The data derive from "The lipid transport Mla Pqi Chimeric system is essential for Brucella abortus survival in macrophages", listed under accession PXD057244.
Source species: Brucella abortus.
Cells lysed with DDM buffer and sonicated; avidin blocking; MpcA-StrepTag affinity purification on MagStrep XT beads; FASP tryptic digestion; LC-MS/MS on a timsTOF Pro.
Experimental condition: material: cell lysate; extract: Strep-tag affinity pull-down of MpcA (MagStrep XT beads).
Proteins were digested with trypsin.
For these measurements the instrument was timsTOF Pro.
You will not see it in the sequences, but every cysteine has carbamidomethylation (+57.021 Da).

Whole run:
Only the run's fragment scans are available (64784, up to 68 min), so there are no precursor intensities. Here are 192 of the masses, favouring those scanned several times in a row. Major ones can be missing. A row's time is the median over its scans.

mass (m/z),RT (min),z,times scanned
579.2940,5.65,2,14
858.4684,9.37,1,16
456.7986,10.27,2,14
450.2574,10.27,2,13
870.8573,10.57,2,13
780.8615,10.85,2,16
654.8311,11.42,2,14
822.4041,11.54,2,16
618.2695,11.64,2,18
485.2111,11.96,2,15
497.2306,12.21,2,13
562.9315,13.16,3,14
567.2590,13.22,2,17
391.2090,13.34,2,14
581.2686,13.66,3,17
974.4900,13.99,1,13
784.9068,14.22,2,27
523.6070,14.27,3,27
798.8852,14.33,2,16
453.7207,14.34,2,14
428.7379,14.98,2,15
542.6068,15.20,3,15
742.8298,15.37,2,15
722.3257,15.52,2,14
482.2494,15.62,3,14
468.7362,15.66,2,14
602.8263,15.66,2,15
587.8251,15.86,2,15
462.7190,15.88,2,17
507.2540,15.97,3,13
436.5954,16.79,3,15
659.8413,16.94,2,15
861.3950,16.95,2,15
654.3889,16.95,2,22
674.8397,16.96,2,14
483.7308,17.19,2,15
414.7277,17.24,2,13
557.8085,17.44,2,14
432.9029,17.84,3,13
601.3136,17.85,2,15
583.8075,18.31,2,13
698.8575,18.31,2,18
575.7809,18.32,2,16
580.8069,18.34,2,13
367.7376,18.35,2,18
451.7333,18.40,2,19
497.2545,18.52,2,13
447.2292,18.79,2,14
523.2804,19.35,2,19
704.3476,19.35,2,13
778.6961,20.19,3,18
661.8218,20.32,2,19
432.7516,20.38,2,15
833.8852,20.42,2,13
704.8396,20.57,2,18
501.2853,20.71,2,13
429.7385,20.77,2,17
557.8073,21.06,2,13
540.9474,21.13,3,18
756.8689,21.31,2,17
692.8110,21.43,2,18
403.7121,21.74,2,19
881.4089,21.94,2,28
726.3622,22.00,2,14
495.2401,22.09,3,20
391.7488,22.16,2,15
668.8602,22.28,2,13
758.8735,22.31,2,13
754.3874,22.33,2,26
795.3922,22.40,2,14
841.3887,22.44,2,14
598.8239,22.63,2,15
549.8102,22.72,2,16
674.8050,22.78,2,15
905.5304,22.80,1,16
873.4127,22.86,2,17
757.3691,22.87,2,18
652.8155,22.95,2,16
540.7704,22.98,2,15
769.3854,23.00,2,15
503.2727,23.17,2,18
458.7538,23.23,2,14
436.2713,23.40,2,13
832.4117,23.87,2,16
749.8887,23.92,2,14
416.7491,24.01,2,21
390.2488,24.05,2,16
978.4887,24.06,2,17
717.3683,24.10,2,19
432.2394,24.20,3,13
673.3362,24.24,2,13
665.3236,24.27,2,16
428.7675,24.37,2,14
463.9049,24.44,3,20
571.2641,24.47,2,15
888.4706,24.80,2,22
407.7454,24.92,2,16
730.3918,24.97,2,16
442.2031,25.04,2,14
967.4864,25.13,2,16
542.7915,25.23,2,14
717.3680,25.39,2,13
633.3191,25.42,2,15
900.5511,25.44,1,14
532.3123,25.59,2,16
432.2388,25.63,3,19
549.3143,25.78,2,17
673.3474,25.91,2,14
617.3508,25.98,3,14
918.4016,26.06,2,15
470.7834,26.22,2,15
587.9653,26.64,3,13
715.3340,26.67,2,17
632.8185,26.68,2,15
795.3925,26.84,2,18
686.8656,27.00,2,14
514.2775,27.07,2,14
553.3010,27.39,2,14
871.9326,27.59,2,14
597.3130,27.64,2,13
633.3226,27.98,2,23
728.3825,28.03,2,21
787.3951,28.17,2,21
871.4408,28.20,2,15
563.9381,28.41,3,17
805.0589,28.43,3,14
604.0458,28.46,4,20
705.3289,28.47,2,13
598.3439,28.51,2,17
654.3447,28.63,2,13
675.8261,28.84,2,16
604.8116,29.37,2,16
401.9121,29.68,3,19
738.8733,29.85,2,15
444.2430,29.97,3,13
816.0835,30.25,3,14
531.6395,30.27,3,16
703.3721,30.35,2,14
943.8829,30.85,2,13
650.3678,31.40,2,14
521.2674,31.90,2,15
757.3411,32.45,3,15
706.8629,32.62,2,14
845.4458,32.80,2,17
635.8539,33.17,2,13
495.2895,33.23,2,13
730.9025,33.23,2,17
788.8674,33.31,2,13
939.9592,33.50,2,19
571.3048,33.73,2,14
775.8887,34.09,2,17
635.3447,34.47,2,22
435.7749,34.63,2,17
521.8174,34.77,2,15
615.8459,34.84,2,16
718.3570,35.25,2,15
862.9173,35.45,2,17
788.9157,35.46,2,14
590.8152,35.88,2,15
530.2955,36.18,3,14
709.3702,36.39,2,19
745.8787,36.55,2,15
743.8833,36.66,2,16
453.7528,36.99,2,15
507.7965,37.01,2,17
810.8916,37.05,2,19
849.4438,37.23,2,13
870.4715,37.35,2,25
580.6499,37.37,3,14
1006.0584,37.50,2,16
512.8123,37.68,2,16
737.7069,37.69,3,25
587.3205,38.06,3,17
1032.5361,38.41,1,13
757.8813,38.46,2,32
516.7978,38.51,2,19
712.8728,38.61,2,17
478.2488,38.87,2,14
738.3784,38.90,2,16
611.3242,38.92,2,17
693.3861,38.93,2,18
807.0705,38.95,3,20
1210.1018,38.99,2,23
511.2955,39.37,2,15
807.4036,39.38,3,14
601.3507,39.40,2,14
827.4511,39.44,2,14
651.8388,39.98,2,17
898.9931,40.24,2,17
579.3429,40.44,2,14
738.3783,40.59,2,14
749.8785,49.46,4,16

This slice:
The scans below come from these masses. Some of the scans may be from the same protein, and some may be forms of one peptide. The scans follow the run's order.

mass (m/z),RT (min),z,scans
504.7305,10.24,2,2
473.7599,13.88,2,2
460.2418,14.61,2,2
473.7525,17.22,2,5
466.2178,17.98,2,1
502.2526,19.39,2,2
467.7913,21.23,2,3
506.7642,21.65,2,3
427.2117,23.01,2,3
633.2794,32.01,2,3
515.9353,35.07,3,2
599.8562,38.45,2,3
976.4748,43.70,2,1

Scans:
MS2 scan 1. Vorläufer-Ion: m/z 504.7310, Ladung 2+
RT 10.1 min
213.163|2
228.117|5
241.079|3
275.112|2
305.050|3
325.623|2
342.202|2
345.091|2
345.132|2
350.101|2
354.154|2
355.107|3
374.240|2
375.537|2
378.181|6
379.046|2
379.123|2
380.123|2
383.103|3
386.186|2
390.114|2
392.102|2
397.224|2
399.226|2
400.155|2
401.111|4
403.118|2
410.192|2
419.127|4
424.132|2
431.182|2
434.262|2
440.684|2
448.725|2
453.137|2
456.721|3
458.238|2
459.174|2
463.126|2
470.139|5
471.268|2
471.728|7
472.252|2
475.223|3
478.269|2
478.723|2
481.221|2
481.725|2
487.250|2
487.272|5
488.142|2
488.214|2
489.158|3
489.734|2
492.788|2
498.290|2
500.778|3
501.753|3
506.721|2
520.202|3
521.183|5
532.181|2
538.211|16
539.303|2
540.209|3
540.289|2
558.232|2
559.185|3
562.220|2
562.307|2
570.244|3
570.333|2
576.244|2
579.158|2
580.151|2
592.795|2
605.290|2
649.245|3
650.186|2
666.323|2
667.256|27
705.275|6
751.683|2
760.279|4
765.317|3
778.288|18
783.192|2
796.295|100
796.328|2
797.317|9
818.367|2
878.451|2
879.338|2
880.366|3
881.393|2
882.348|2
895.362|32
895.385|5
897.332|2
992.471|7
Fragment matches:
| m/z | ion |
|---|---|
| 796.295 | y6 |
| 895.362 | y7 |
| 667.256 | y5 |
| 778.288 | y6-H2O |
| 538.211 | y4 |
| 378.181 | y3 |
| 521.183 | y4-NH3 |
| 520.202 | y4-H2O |
| 649.245 | y5-H2O |
| 392.102 | internal CCA |
| 342.202 | b3 |
Top candidate: LVEECCAK
Confidence in the match: 99%
Runners-up: nothing close
Protein: Isoleucine--tRNA ligase (ileS, P0C123)

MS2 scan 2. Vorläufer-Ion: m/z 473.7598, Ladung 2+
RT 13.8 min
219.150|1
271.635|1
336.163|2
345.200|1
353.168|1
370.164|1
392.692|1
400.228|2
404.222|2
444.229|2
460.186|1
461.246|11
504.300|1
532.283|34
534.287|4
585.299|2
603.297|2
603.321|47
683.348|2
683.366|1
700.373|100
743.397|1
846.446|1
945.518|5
Fragment matches:
| m/z | ion |
|---|---|
| 700.373 | y7 |
| 603.321 | y6 |
| 532.283 | y5 |
| 461.246 | y4 |
| 683.348 | y7-NH3 |
| 404.222 | y3 |
| 400.228 | y8^2 |
| 219.150 | a2 |
Top candidate: FVPAAGQTR
Confidence in the match: 99%
Runners-up: nothing close
Protein: Isoleucine--tRNA ligase (ileS, P0C123)

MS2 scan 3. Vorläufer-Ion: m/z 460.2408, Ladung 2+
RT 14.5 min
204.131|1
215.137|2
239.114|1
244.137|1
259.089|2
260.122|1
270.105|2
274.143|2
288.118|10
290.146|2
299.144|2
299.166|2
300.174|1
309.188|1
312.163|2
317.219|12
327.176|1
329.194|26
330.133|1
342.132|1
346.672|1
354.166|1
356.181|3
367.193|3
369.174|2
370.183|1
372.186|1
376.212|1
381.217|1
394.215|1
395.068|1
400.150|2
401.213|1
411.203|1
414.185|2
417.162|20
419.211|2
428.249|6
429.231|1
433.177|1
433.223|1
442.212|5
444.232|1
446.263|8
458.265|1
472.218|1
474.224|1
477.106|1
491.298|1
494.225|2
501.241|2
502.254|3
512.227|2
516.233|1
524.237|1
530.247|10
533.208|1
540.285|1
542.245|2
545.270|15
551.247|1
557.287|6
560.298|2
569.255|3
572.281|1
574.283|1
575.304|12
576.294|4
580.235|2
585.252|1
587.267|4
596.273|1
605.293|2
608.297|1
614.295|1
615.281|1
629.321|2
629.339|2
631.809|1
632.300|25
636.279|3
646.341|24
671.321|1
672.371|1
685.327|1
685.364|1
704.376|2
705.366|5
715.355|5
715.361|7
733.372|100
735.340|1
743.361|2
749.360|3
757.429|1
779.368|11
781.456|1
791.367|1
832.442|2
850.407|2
Fragment matches:
| m/z | ion |
|---|---|
| 733.372 | y7 |
| 646.341 | y6 |
| 417.162 | internal SAEE |
| 317.219 | y3 |
| 575.304 | y5 |
| 288.118 | internal SAE |
| 446.263 | y4 |
| 715.361 | y7-H2O |
| 428.249 | y4-H2O |
| 557.287 | y5-H2O |
| 367.193 | y7^2 |
| 629.321 | y6-NH3 |
| 832.442 | y8 |
| 274.143 | b3 |
| 474.224 | b5 |
| 585.252 | b6-H2O |
| 429.231 | y4-NH3 |
| 204.131 | y2 |
Top candidate: SVSAEELGK
Confidence in the match: 99%
Runners-up: nothing close
Protein: Isoleucine--tRNA ligase (ileS, P0C123)
Likely also present: AAFSTDPGR (2+), giving y3 329.194, y5 545.270, y6 632.300, y7 779.368, y8 850.407

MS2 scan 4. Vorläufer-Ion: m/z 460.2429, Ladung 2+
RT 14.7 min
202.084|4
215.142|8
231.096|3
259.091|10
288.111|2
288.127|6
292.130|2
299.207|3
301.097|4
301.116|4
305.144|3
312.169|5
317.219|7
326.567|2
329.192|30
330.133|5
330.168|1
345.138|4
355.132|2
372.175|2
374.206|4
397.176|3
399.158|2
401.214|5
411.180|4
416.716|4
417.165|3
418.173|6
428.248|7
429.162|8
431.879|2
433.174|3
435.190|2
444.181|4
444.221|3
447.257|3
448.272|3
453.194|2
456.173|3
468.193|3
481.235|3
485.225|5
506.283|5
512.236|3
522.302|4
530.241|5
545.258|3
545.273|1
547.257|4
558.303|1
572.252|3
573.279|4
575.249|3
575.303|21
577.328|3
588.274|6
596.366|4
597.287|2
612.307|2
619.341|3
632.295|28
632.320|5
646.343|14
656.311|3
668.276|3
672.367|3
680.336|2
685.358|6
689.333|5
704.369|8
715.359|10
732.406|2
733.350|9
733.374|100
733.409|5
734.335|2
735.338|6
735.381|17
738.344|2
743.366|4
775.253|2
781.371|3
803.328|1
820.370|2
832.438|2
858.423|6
The same precursor as scan 3 and at about the same time. Shared peaks include scan 3's y3, y5, y6, y7 and y8.
Fragment matches:
| m/z | ion |
|---|---|
| 733.374 | y7 |
| 575.303 | y5 |
| 646.343 | y6 |
| 715.359 | y7-H2O |
| 428.248 | y4-H2O |
| 317.219 | y3 |
| 417.165 | internal SAEE |
| 299.207 | y3-H2O |
| 372.175 | internal EEL |
| 832.438 | y8 |
Top candidate: SVSAEELGK
Confidence in the match: 98%
Runners-up: nothing close
Protein: Isoleucine--tRNA ligase (ileS, P0C123)

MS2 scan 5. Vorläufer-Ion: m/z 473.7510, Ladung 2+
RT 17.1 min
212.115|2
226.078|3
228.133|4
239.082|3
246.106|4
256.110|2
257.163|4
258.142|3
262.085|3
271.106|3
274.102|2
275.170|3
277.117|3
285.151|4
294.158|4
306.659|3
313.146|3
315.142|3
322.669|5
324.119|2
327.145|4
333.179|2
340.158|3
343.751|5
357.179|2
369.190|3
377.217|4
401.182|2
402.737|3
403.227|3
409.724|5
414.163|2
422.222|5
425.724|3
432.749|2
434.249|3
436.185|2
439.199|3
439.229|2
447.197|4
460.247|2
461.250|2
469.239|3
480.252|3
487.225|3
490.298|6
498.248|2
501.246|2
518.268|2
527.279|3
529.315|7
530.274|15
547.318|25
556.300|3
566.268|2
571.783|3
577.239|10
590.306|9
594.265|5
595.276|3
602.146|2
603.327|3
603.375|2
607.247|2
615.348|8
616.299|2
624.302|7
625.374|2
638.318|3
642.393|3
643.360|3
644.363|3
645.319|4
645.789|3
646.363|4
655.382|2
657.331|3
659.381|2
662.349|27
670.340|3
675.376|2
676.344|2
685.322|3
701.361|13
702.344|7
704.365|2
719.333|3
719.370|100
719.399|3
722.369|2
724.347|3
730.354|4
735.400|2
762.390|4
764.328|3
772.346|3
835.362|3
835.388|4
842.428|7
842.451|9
Fragment matches:
| m/z | ion |
|---|---|
| 719.370 | y7 |
| 662.349 | y6 |
| 547.318 | y5 |
| 701.361 | y7-H2O |
| 529.315 | y5-H2O |
| 702.344 | y7-NH3 |
| 490.298 | y4 |
| 322.669 | y6-H2O^2 |
| 257.163 | a3 |
| 645.319 | y6-NH3 |
| 228.133 | b2 |
| 285.151 | b3 |
| 439.199 | b5-H2O |
| 274.102 | internal DGT |
Top candidate: NLGDGTTLR
Confidence in the match: 99%
Runners-up: nothing close
Protein: Isoleucine--tRNA ligase (ileS, P0C123)

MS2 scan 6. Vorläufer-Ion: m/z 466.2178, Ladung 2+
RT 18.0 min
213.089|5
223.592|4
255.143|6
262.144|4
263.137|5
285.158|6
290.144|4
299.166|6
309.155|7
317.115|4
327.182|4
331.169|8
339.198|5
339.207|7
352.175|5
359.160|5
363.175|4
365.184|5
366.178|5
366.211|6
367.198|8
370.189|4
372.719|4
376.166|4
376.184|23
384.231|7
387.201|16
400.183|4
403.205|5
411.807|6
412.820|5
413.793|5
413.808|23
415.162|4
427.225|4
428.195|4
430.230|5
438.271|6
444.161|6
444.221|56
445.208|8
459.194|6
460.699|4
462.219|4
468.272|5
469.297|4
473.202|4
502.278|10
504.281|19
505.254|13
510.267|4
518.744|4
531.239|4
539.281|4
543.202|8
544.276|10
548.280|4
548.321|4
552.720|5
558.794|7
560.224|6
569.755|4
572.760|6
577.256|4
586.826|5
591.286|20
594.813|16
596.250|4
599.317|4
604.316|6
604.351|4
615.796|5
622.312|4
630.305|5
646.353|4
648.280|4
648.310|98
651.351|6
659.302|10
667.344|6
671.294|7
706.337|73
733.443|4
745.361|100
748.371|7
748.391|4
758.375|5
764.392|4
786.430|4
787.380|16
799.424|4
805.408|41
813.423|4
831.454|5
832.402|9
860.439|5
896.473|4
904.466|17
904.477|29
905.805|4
Fragment matches:
| m/z | ion |
|---|---|
| 745.361 | y7 |
| 648.310 | y6 |
| 444.221 | y4 |
| 591.286 | y5 |
| 387.201 | y3 |
| 630.305 | y6-H2O |
| 290.144 | y2 |
| 400.183 | y8-NH3^2 |
Top candidate: DAPGFGPDR
Confidence in the match: 99%
Runners-up: nothing close
Protein: Isoleucine--tRNA ligase (ileS, P0C123)

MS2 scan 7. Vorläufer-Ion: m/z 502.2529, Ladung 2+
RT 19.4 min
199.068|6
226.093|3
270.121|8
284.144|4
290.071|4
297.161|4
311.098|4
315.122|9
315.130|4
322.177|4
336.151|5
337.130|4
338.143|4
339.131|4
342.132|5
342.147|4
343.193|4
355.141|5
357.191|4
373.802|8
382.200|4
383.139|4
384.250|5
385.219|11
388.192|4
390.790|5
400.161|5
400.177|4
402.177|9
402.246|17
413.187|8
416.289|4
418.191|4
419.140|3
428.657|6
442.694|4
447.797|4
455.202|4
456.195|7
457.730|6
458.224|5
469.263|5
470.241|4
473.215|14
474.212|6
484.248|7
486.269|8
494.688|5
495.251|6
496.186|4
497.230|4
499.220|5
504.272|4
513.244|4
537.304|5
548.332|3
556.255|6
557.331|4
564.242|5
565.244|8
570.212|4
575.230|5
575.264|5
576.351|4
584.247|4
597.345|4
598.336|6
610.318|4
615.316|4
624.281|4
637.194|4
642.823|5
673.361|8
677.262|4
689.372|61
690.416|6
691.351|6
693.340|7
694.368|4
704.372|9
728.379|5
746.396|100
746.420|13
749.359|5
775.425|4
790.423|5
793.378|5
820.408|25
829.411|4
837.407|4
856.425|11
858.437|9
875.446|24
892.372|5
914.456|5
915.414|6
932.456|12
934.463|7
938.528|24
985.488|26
Fragment matches:
| m/z | ion |
|---|---|
| 746.396 | y6 |
| 689.372 | y5 |
| 875.446 | y7 |
| 402.246 | y3 |
| 473.215 | internal GWTQ |
| 932.456 | y8 |
| 385.219 | y3-NH3 |
| 486.269 | y4-NH3 |
| 457.730 | y8-H2O^2 |
| 458.224 | y8-NH3^2 |
| 728.379 | y6-H2O |
| 914.456 | y8-H2O |
| 315.130 | b4 |
| 584.247 | b6-H2O |
Top candidate: AGEGWTQVR
Confidence in the match: 99%
Runners-up: nothing close
Protein: Isoleucine--tRNA ligase (ileS, P0C123)

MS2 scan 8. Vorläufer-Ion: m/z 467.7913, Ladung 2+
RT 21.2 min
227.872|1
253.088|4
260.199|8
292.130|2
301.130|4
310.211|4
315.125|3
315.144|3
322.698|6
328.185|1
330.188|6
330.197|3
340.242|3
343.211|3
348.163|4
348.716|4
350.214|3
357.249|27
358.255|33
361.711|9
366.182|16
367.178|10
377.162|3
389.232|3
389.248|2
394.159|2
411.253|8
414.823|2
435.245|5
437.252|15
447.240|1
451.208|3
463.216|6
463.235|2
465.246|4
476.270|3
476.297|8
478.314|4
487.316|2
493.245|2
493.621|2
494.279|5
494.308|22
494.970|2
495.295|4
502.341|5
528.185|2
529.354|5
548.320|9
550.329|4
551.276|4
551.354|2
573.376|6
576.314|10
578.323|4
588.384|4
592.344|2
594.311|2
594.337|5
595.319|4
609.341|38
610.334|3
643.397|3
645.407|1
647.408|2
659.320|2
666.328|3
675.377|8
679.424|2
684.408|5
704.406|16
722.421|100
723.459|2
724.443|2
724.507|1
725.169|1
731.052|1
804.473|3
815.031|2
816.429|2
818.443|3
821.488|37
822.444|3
Fragment matches:
| m/z | ion |
|---|---|
| 722.421 | y6 |
| 609.341 | y5 |
| 821.488 | y7 |
| 357.249 | y3 |
| 494.308 | y4 |
| 704.406 | y6-H2O |
| 361.711 | y6^2 |
| 411.253 | y7^2 |
| 476.297 | y4-H2O |
| 675.377 | b6 |
| 260.199 | y2 |
| 465.246 | internal VLDH |
| 578.323 | b5 |
| 804.473 | y7-NH3 |
| 328.185 | internal VLD |
Top candidate: IVLDHPLK
Confidence in the match: 99%
Runners-up: nothing close
Protein: Isoleucine--tRNA ligase (ileS, P0C123)

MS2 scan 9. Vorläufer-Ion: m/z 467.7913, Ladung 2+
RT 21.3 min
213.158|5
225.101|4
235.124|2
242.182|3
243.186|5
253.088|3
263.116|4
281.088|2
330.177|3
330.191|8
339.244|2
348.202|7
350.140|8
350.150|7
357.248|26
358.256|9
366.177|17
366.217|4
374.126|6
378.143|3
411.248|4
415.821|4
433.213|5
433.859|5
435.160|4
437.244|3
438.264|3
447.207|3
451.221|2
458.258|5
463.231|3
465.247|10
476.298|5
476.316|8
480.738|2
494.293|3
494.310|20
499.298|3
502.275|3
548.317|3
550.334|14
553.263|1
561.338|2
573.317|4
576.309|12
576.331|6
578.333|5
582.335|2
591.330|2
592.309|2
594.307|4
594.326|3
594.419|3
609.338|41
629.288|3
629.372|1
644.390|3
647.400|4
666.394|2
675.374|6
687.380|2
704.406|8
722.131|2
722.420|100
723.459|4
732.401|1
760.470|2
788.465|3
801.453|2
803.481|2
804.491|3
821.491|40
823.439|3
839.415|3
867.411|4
Same precursor as scan 8 and at about the same time. The peaks in common include scan 8's b5, b6, y3, y4, y5, y6, y7 and y7^2.
Fragment matches:
| m/z | ion |
|---|---|
| 722.420 | y6 |
| 609.338 | y5 |
| 821.491 | y7 |
| 357.248 | y3 |
| 494.310 | y4 |
| 366.177 | internal LDH |
| 550.334 | a5 |
| 465.247 | internal VLDH |
| 704.406 | y6-H2O |
| 348.202 | internal HPL |
| 675.374 | b6 |
| 213.158 | b2 |
| 578.333 | b5 |
| 476.298 | y4-H2O |
| 411.248 | y7^2 |
| 788.465 | b7 |
| 463.231 | internal LDHP |
| 760.470 | a7 |
| 592.309 | y5-NH3 |
| 591.330 | y5-H2O |
| 803.481 | y7-H2O |
Top candidate: IVLDHPLK
Confidence in the match: 99%
Runners-up: nothing close
Protein: Isoleucine--tRNA ligase (ileS, P0C123)

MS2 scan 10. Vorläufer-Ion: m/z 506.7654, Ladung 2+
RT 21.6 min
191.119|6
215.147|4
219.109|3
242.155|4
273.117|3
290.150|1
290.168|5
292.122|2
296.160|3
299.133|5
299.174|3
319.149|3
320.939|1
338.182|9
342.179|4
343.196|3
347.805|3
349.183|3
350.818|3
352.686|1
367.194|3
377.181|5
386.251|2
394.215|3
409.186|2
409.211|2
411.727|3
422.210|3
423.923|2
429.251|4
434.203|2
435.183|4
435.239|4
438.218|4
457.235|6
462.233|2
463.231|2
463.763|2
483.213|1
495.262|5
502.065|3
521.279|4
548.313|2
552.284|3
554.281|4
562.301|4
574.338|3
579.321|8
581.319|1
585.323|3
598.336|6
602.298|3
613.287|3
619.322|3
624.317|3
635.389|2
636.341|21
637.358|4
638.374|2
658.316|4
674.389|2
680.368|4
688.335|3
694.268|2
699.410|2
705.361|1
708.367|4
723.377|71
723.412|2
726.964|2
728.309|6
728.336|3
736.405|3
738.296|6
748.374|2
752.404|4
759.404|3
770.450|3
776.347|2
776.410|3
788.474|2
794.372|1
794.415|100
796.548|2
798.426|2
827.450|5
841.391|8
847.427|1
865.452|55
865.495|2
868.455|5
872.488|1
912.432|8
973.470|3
Fragment matches:
| m/z | ion |
|---|---|
| 794.415 | y7 |
| 723.377 | y6 |
| 865.452 | y8 |
| 636.341 | y5 |
| 338.182 | y2 |
| 579.321 | y4 |
| 191.119 | a2 |
| 377.181 | b4 |
| 290.168 | y4^2 |
| 562.301 | y4-NH3 |
| 658.316 | b7-NH3 |
| 273.117 | internal SGQ |
| 776.410 | y7-H2O |
| 619.322 | y5-NH3 |
| 434.203 | b5 |
| 462.233 | internal GQLY |
| 290.150 | b3 |
| 705.361 | y6-H2O |
Top candidate: FAASGQLYR
Confidence in the match: 99%
Runners-up: nothing close
Protein: Isoleucine--tRNA ligase (ileS, P0C123)
Likely also present: VAIDDHWR (2+), giving y4 613.287, y5 728.309, y6 841.391, y7 912.432

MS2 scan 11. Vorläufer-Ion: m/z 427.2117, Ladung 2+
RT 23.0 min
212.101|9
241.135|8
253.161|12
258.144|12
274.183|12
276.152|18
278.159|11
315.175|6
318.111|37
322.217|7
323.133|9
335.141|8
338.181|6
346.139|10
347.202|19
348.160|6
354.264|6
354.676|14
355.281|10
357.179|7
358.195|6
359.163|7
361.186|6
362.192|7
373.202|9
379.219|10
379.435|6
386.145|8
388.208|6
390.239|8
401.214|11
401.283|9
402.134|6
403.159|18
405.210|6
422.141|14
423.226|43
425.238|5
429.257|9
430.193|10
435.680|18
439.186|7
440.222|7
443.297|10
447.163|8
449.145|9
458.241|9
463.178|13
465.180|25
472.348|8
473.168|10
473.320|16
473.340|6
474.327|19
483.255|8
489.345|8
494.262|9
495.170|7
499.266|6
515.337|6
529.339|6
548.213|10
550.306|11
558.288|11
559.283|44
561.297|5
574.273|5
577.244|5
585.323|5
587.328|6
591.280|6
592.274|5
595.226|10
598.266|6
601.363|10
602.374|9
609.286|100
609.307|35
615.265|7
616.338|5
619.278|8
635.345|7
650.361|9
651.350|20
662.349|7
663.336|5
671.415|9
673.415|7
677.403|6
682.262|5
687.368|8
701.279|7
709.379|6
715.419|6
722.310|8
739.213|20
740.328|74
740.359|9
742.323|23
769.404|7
Fragment matches:
| m/z | ion |
|---|---|
| 609.286 | y5 |
| 740.328 | y6 |
| 423.226 | y3 |
| 318.111 | internal MDA |
| 465.180 | internal MDAF |
| 276.152 | y2 |
| 258.144 | y2-H2O |
| 494.262 | y4 |
| 722.310 | y6-H2O |
| 405.210 | y3-H2O |
| 591.280 | y5-H2O |
Top candidate: IMDAFEK
Confidence in the match: 99%
Runners-up: nothing close
Protein: Isoleucine--tRNA ligase (ileS, P0C123)

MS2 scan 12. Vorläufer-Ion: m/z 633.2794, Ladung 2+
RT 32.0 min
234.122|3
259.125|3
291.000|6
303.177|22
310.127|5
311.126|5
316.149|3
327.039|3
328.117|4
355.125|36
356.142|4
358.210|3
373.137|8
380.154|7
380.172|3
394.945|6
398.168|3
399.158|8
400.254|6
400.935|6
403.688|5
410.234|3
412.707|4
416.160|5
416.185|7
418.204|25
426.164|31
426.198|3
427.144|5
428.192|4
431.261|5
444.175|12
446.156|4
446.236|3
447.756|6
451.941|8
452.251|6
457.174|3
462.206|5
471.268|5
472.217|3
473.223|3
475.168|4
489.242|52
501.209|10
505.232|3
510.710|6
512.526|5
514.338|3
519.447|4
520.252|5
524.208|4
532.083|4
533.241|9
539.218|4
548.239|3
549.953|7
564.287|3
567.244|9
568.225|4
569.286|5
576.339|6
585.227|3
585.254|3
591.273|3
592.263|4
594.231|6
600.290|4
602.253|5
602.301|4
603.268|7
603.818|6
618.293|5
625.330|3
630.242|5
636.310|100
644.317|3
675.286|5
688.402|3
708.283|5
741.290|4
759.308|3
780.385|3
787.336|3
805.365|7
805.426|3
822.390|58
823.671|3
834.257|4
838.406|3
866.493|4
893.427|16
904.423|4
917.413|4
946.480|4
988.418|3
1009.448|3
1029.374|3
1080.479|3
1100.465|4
Fragment matches:
| m/z | ion |
|---|---|
| 636.310 | y6 |
| 822.390 | y7 |
| 489.242 | y5 |
| 355.125 | b4-H2O |
| 426.164 | b5-H2O |
| 418.204 | y4 |
| 303.177 | y3 |
| 893.427 | y8 |
| 444.175 | b5 |
| 373.137 | b4 |
| 805.365 | y7-NH3 |
| 618.293 | y6-H2O |
| 472.217 | y5-NH3 |
| 759.308 | b7-H2O |
Top candidate: EGADAWFADGAR
Confidence in the match: 99%
Runners-up: nothing close
Protein: Isoleucine--tRNA ligase (ileS, P0C123)

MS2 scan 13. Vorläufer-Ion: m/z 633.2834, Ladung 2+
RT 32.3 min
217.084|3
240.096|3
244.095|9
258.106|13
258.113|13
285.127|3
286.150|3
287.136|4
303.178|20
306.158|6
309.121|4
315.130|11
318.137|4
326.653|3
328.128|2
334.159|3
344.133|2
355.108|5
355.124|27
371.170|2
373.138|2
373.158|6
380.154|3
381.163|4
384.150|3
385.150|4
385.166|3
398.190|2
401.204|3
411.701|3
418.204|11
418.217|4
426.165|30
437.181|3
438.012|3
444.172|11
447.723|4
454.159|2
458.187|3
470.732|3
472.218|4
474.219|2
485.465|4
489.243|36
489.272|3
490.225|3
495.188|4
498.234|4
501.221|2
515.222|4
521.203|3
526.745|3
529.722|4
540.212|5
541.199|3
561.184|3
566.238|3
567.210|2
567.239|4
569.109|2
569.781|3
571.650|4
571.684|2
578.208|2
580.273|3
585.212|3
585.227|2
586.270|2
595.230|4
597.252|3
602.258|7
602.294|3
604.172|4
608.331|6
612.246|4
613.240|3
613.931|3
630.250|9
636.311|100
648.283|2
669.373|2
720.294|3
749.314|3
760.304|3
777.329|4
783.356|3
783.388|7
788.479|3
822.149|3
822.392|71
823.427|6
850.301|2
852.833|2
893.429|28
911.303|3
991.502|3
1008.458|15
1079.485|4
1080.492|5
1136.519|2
Same precursor as scan 12 and at about the same time. Shared peaks include that scan's b4, b5, y3, y4, y5, y6, y7 and y8.
Fragment matches:
| m/z | ion |
|---|---|
| 636.311 | y6 |
| 822.392 | y7 |
| 489.243 | y5 |
| 426.165 | b5-H2O |
| 893.429 | y8 |
| 355.124 | b4-H2O |
| 303.178 | y3 |
| 1008.458 | y9 |
| 258.106 | b3 |
| 418.204 | y4 |
| 315.130 | internal GADA |
| 444.172 | b5 |
| 630.250 | b6 |
| 244.095 | internal GAD |
| 602.258 | a6 |
| 612.246 | b6-H2O |
| 472.218 | y5-NH3 |
| 777.329 | b7 |
| 1079.485 | y10 |
| 411.701 | y7^2 |
| 240.096 | b3-H2O |
| 286.150 | y3-NH3 |
| 373.138 | b4 |
| 1136.519 | y11 |
Top candidate: EGADAWFADGAR
Confidence in the match: 99%
Runners-up: nothing close
Protein: Isoleucine--tRNA ligase (ileS, P0C123)

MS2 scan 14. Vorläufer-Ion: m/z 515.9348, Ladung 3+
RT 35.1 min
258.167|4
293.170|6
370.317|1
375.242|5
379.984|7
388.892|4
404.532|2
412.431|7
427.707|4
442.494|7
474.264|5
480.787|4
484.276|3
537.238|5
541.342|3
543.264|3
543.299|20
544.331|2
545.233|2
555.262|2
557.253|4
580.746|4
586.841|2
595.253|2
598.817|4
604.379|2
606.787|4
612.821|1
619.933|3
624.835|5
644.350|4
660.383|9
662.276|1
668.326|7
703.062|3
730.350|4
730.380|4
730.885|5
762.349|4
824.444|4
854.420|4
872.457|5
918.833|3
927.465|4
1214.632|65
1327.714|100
Fragment matches:
| m/z | ion |
|---|---|
| 1327.714 | y11 |
| 1214.632 | y10 |
| 543.299 | y9^2 |
| 660.383 | y5 |
| 872.457 | y7 |
| 375.242 | y3 |
| 598.817 | y10-H2O^2 |
Top candidate: SMIEGRPDWVLSR
Confidence in the match: 99%
Runners-up: nothing close
Protein: Isoleucine--tRNA ligase (ileS, P0C123)

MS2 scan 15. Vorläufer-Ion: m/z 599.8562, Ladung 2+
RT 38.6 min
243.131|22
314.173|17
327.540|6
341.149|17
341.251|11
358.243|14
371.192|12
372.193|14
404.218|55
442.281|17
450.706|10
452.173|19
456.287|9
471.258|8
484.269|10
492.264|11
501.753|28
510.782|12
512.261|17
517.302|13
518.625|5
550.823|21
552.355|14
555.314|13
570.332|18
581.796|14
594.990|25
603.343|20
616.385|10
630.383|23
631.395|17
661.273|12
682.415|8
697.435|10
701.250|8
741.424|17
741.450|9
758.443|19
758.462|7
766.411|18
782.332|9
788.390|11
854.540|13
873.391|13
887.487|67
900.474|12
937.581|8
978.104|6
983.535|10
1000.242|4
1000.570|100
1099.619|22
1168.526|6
Fragment matches:
| m/z | ion |
|---|---|
| 1000.570 | y9 |
| 887.487 | y8 |
| 404.218 | y4 |
| 630.383 | y6 |
| 758.443 | y7 |
| 741.424 | y7-NH3 |
| 517.302 | y5 |
| 371.192 | internal IEQ |
| 983.535 | y9-NH3 |
| 682.415 | b6 |
| 937.581 | b9 |
Top candidate: VVIEQLIAADK
Confidence in the match: 99%
Runners-up: nothing close
Protein: Isoleucine--tRNA ligase (ileS, P0C123)

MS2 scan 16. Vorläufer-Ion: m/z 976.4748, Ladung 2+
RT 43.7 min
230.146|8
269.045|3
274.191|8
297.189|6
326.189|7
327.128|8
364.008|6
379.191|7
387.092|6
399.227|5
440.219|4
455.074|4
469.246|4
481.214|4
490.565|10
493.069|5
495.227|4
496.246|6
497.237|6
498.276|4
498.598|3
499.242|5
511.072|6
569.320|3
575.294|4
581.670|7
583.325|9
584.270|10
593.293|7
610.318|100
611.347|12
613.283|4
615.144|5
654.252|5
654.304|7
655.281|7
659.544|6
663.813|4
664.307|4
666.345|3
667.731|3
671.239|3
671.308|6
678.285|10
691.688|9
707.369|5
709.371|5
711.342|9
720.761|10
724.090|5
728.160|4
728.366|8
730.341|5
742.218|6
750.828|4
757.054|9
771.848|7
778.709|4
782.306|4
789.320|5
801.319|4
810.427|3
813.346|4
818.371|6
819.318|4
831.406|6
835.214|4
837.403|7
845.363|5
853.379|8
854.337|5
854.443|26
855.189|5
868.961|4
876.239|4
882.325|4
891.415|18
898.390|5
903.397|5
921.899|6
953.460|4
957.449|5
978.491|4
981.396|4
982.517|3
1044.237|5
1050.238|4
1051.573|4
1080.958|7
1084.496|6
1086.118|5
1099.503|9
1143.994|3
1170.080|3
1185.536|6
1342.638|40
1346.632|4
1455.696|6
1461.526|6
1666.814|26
Fragment matches:
| m/z | ion |
|---|---|
| 610.318 | b6 |
| 1342.638 | y12 |
| 854.443 | b8 |
| 1666.814 | y15 |
| 891.415 | y16^2 |
| 327.128 | internal DPN |
| 728.366 | y13^2 |
| 230.146 | y2-H2O |
| 837.403 | b8-NH3 |
| 593.293 | b6-NH3 |
| 497.237 | b5 |
| 1455.696 | y13 |
| 707.369 | b7 |
| 730.341 | y6 |
| 845.363 | y7 |
Top candidate: GIDPNIPFPVGDDGFYTK
Confidence in the match: 90%
Runners-up: nothing close
Protein: Isoleucine--tRNA ligase (ileS, P0C123)

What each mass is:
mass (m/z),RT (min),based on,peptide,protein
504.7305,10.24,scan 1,LVEECCAK,ileS
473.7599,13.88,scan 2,FVPAAGQTR,ileS
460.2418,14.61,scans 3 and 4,SVSAEELGK,ileS
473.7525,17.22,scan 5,NLGDGTTLR,ileS
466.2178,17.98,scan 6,DAPGFGPDR,ileS
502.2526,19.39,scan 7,AGEGWTQVR,ileS
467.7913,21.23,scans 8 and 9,IVLDHPLK,ileS
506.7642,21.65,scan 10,FAASGQLYR,ileS
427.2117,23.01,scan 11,IMDAFEK,ileS
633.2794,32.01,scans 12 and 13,EGADAWFADGAR,ileS
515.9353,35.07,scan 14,SMIEGRPDWVLSR,ileS
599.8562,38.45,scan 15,VVIEQLIAADK,ileS
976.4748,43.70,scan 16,GIDPNIPFPVGDDGFYTK,ileS

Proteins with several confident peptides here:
- Scans 1, 2, 3, 4, 5, 6, 7, 8, 9, 10, 11, 12, 13, 14, 15 and 16: 13 peptides of Isoleucine--tRNA ligase (ileS, P0C123). These scans cover residues 180-188, 289-296, 306-322, 374-400, 420-430, 466-474, 486-494, 497-509, 537-555 and 563-571 of its 972 residues.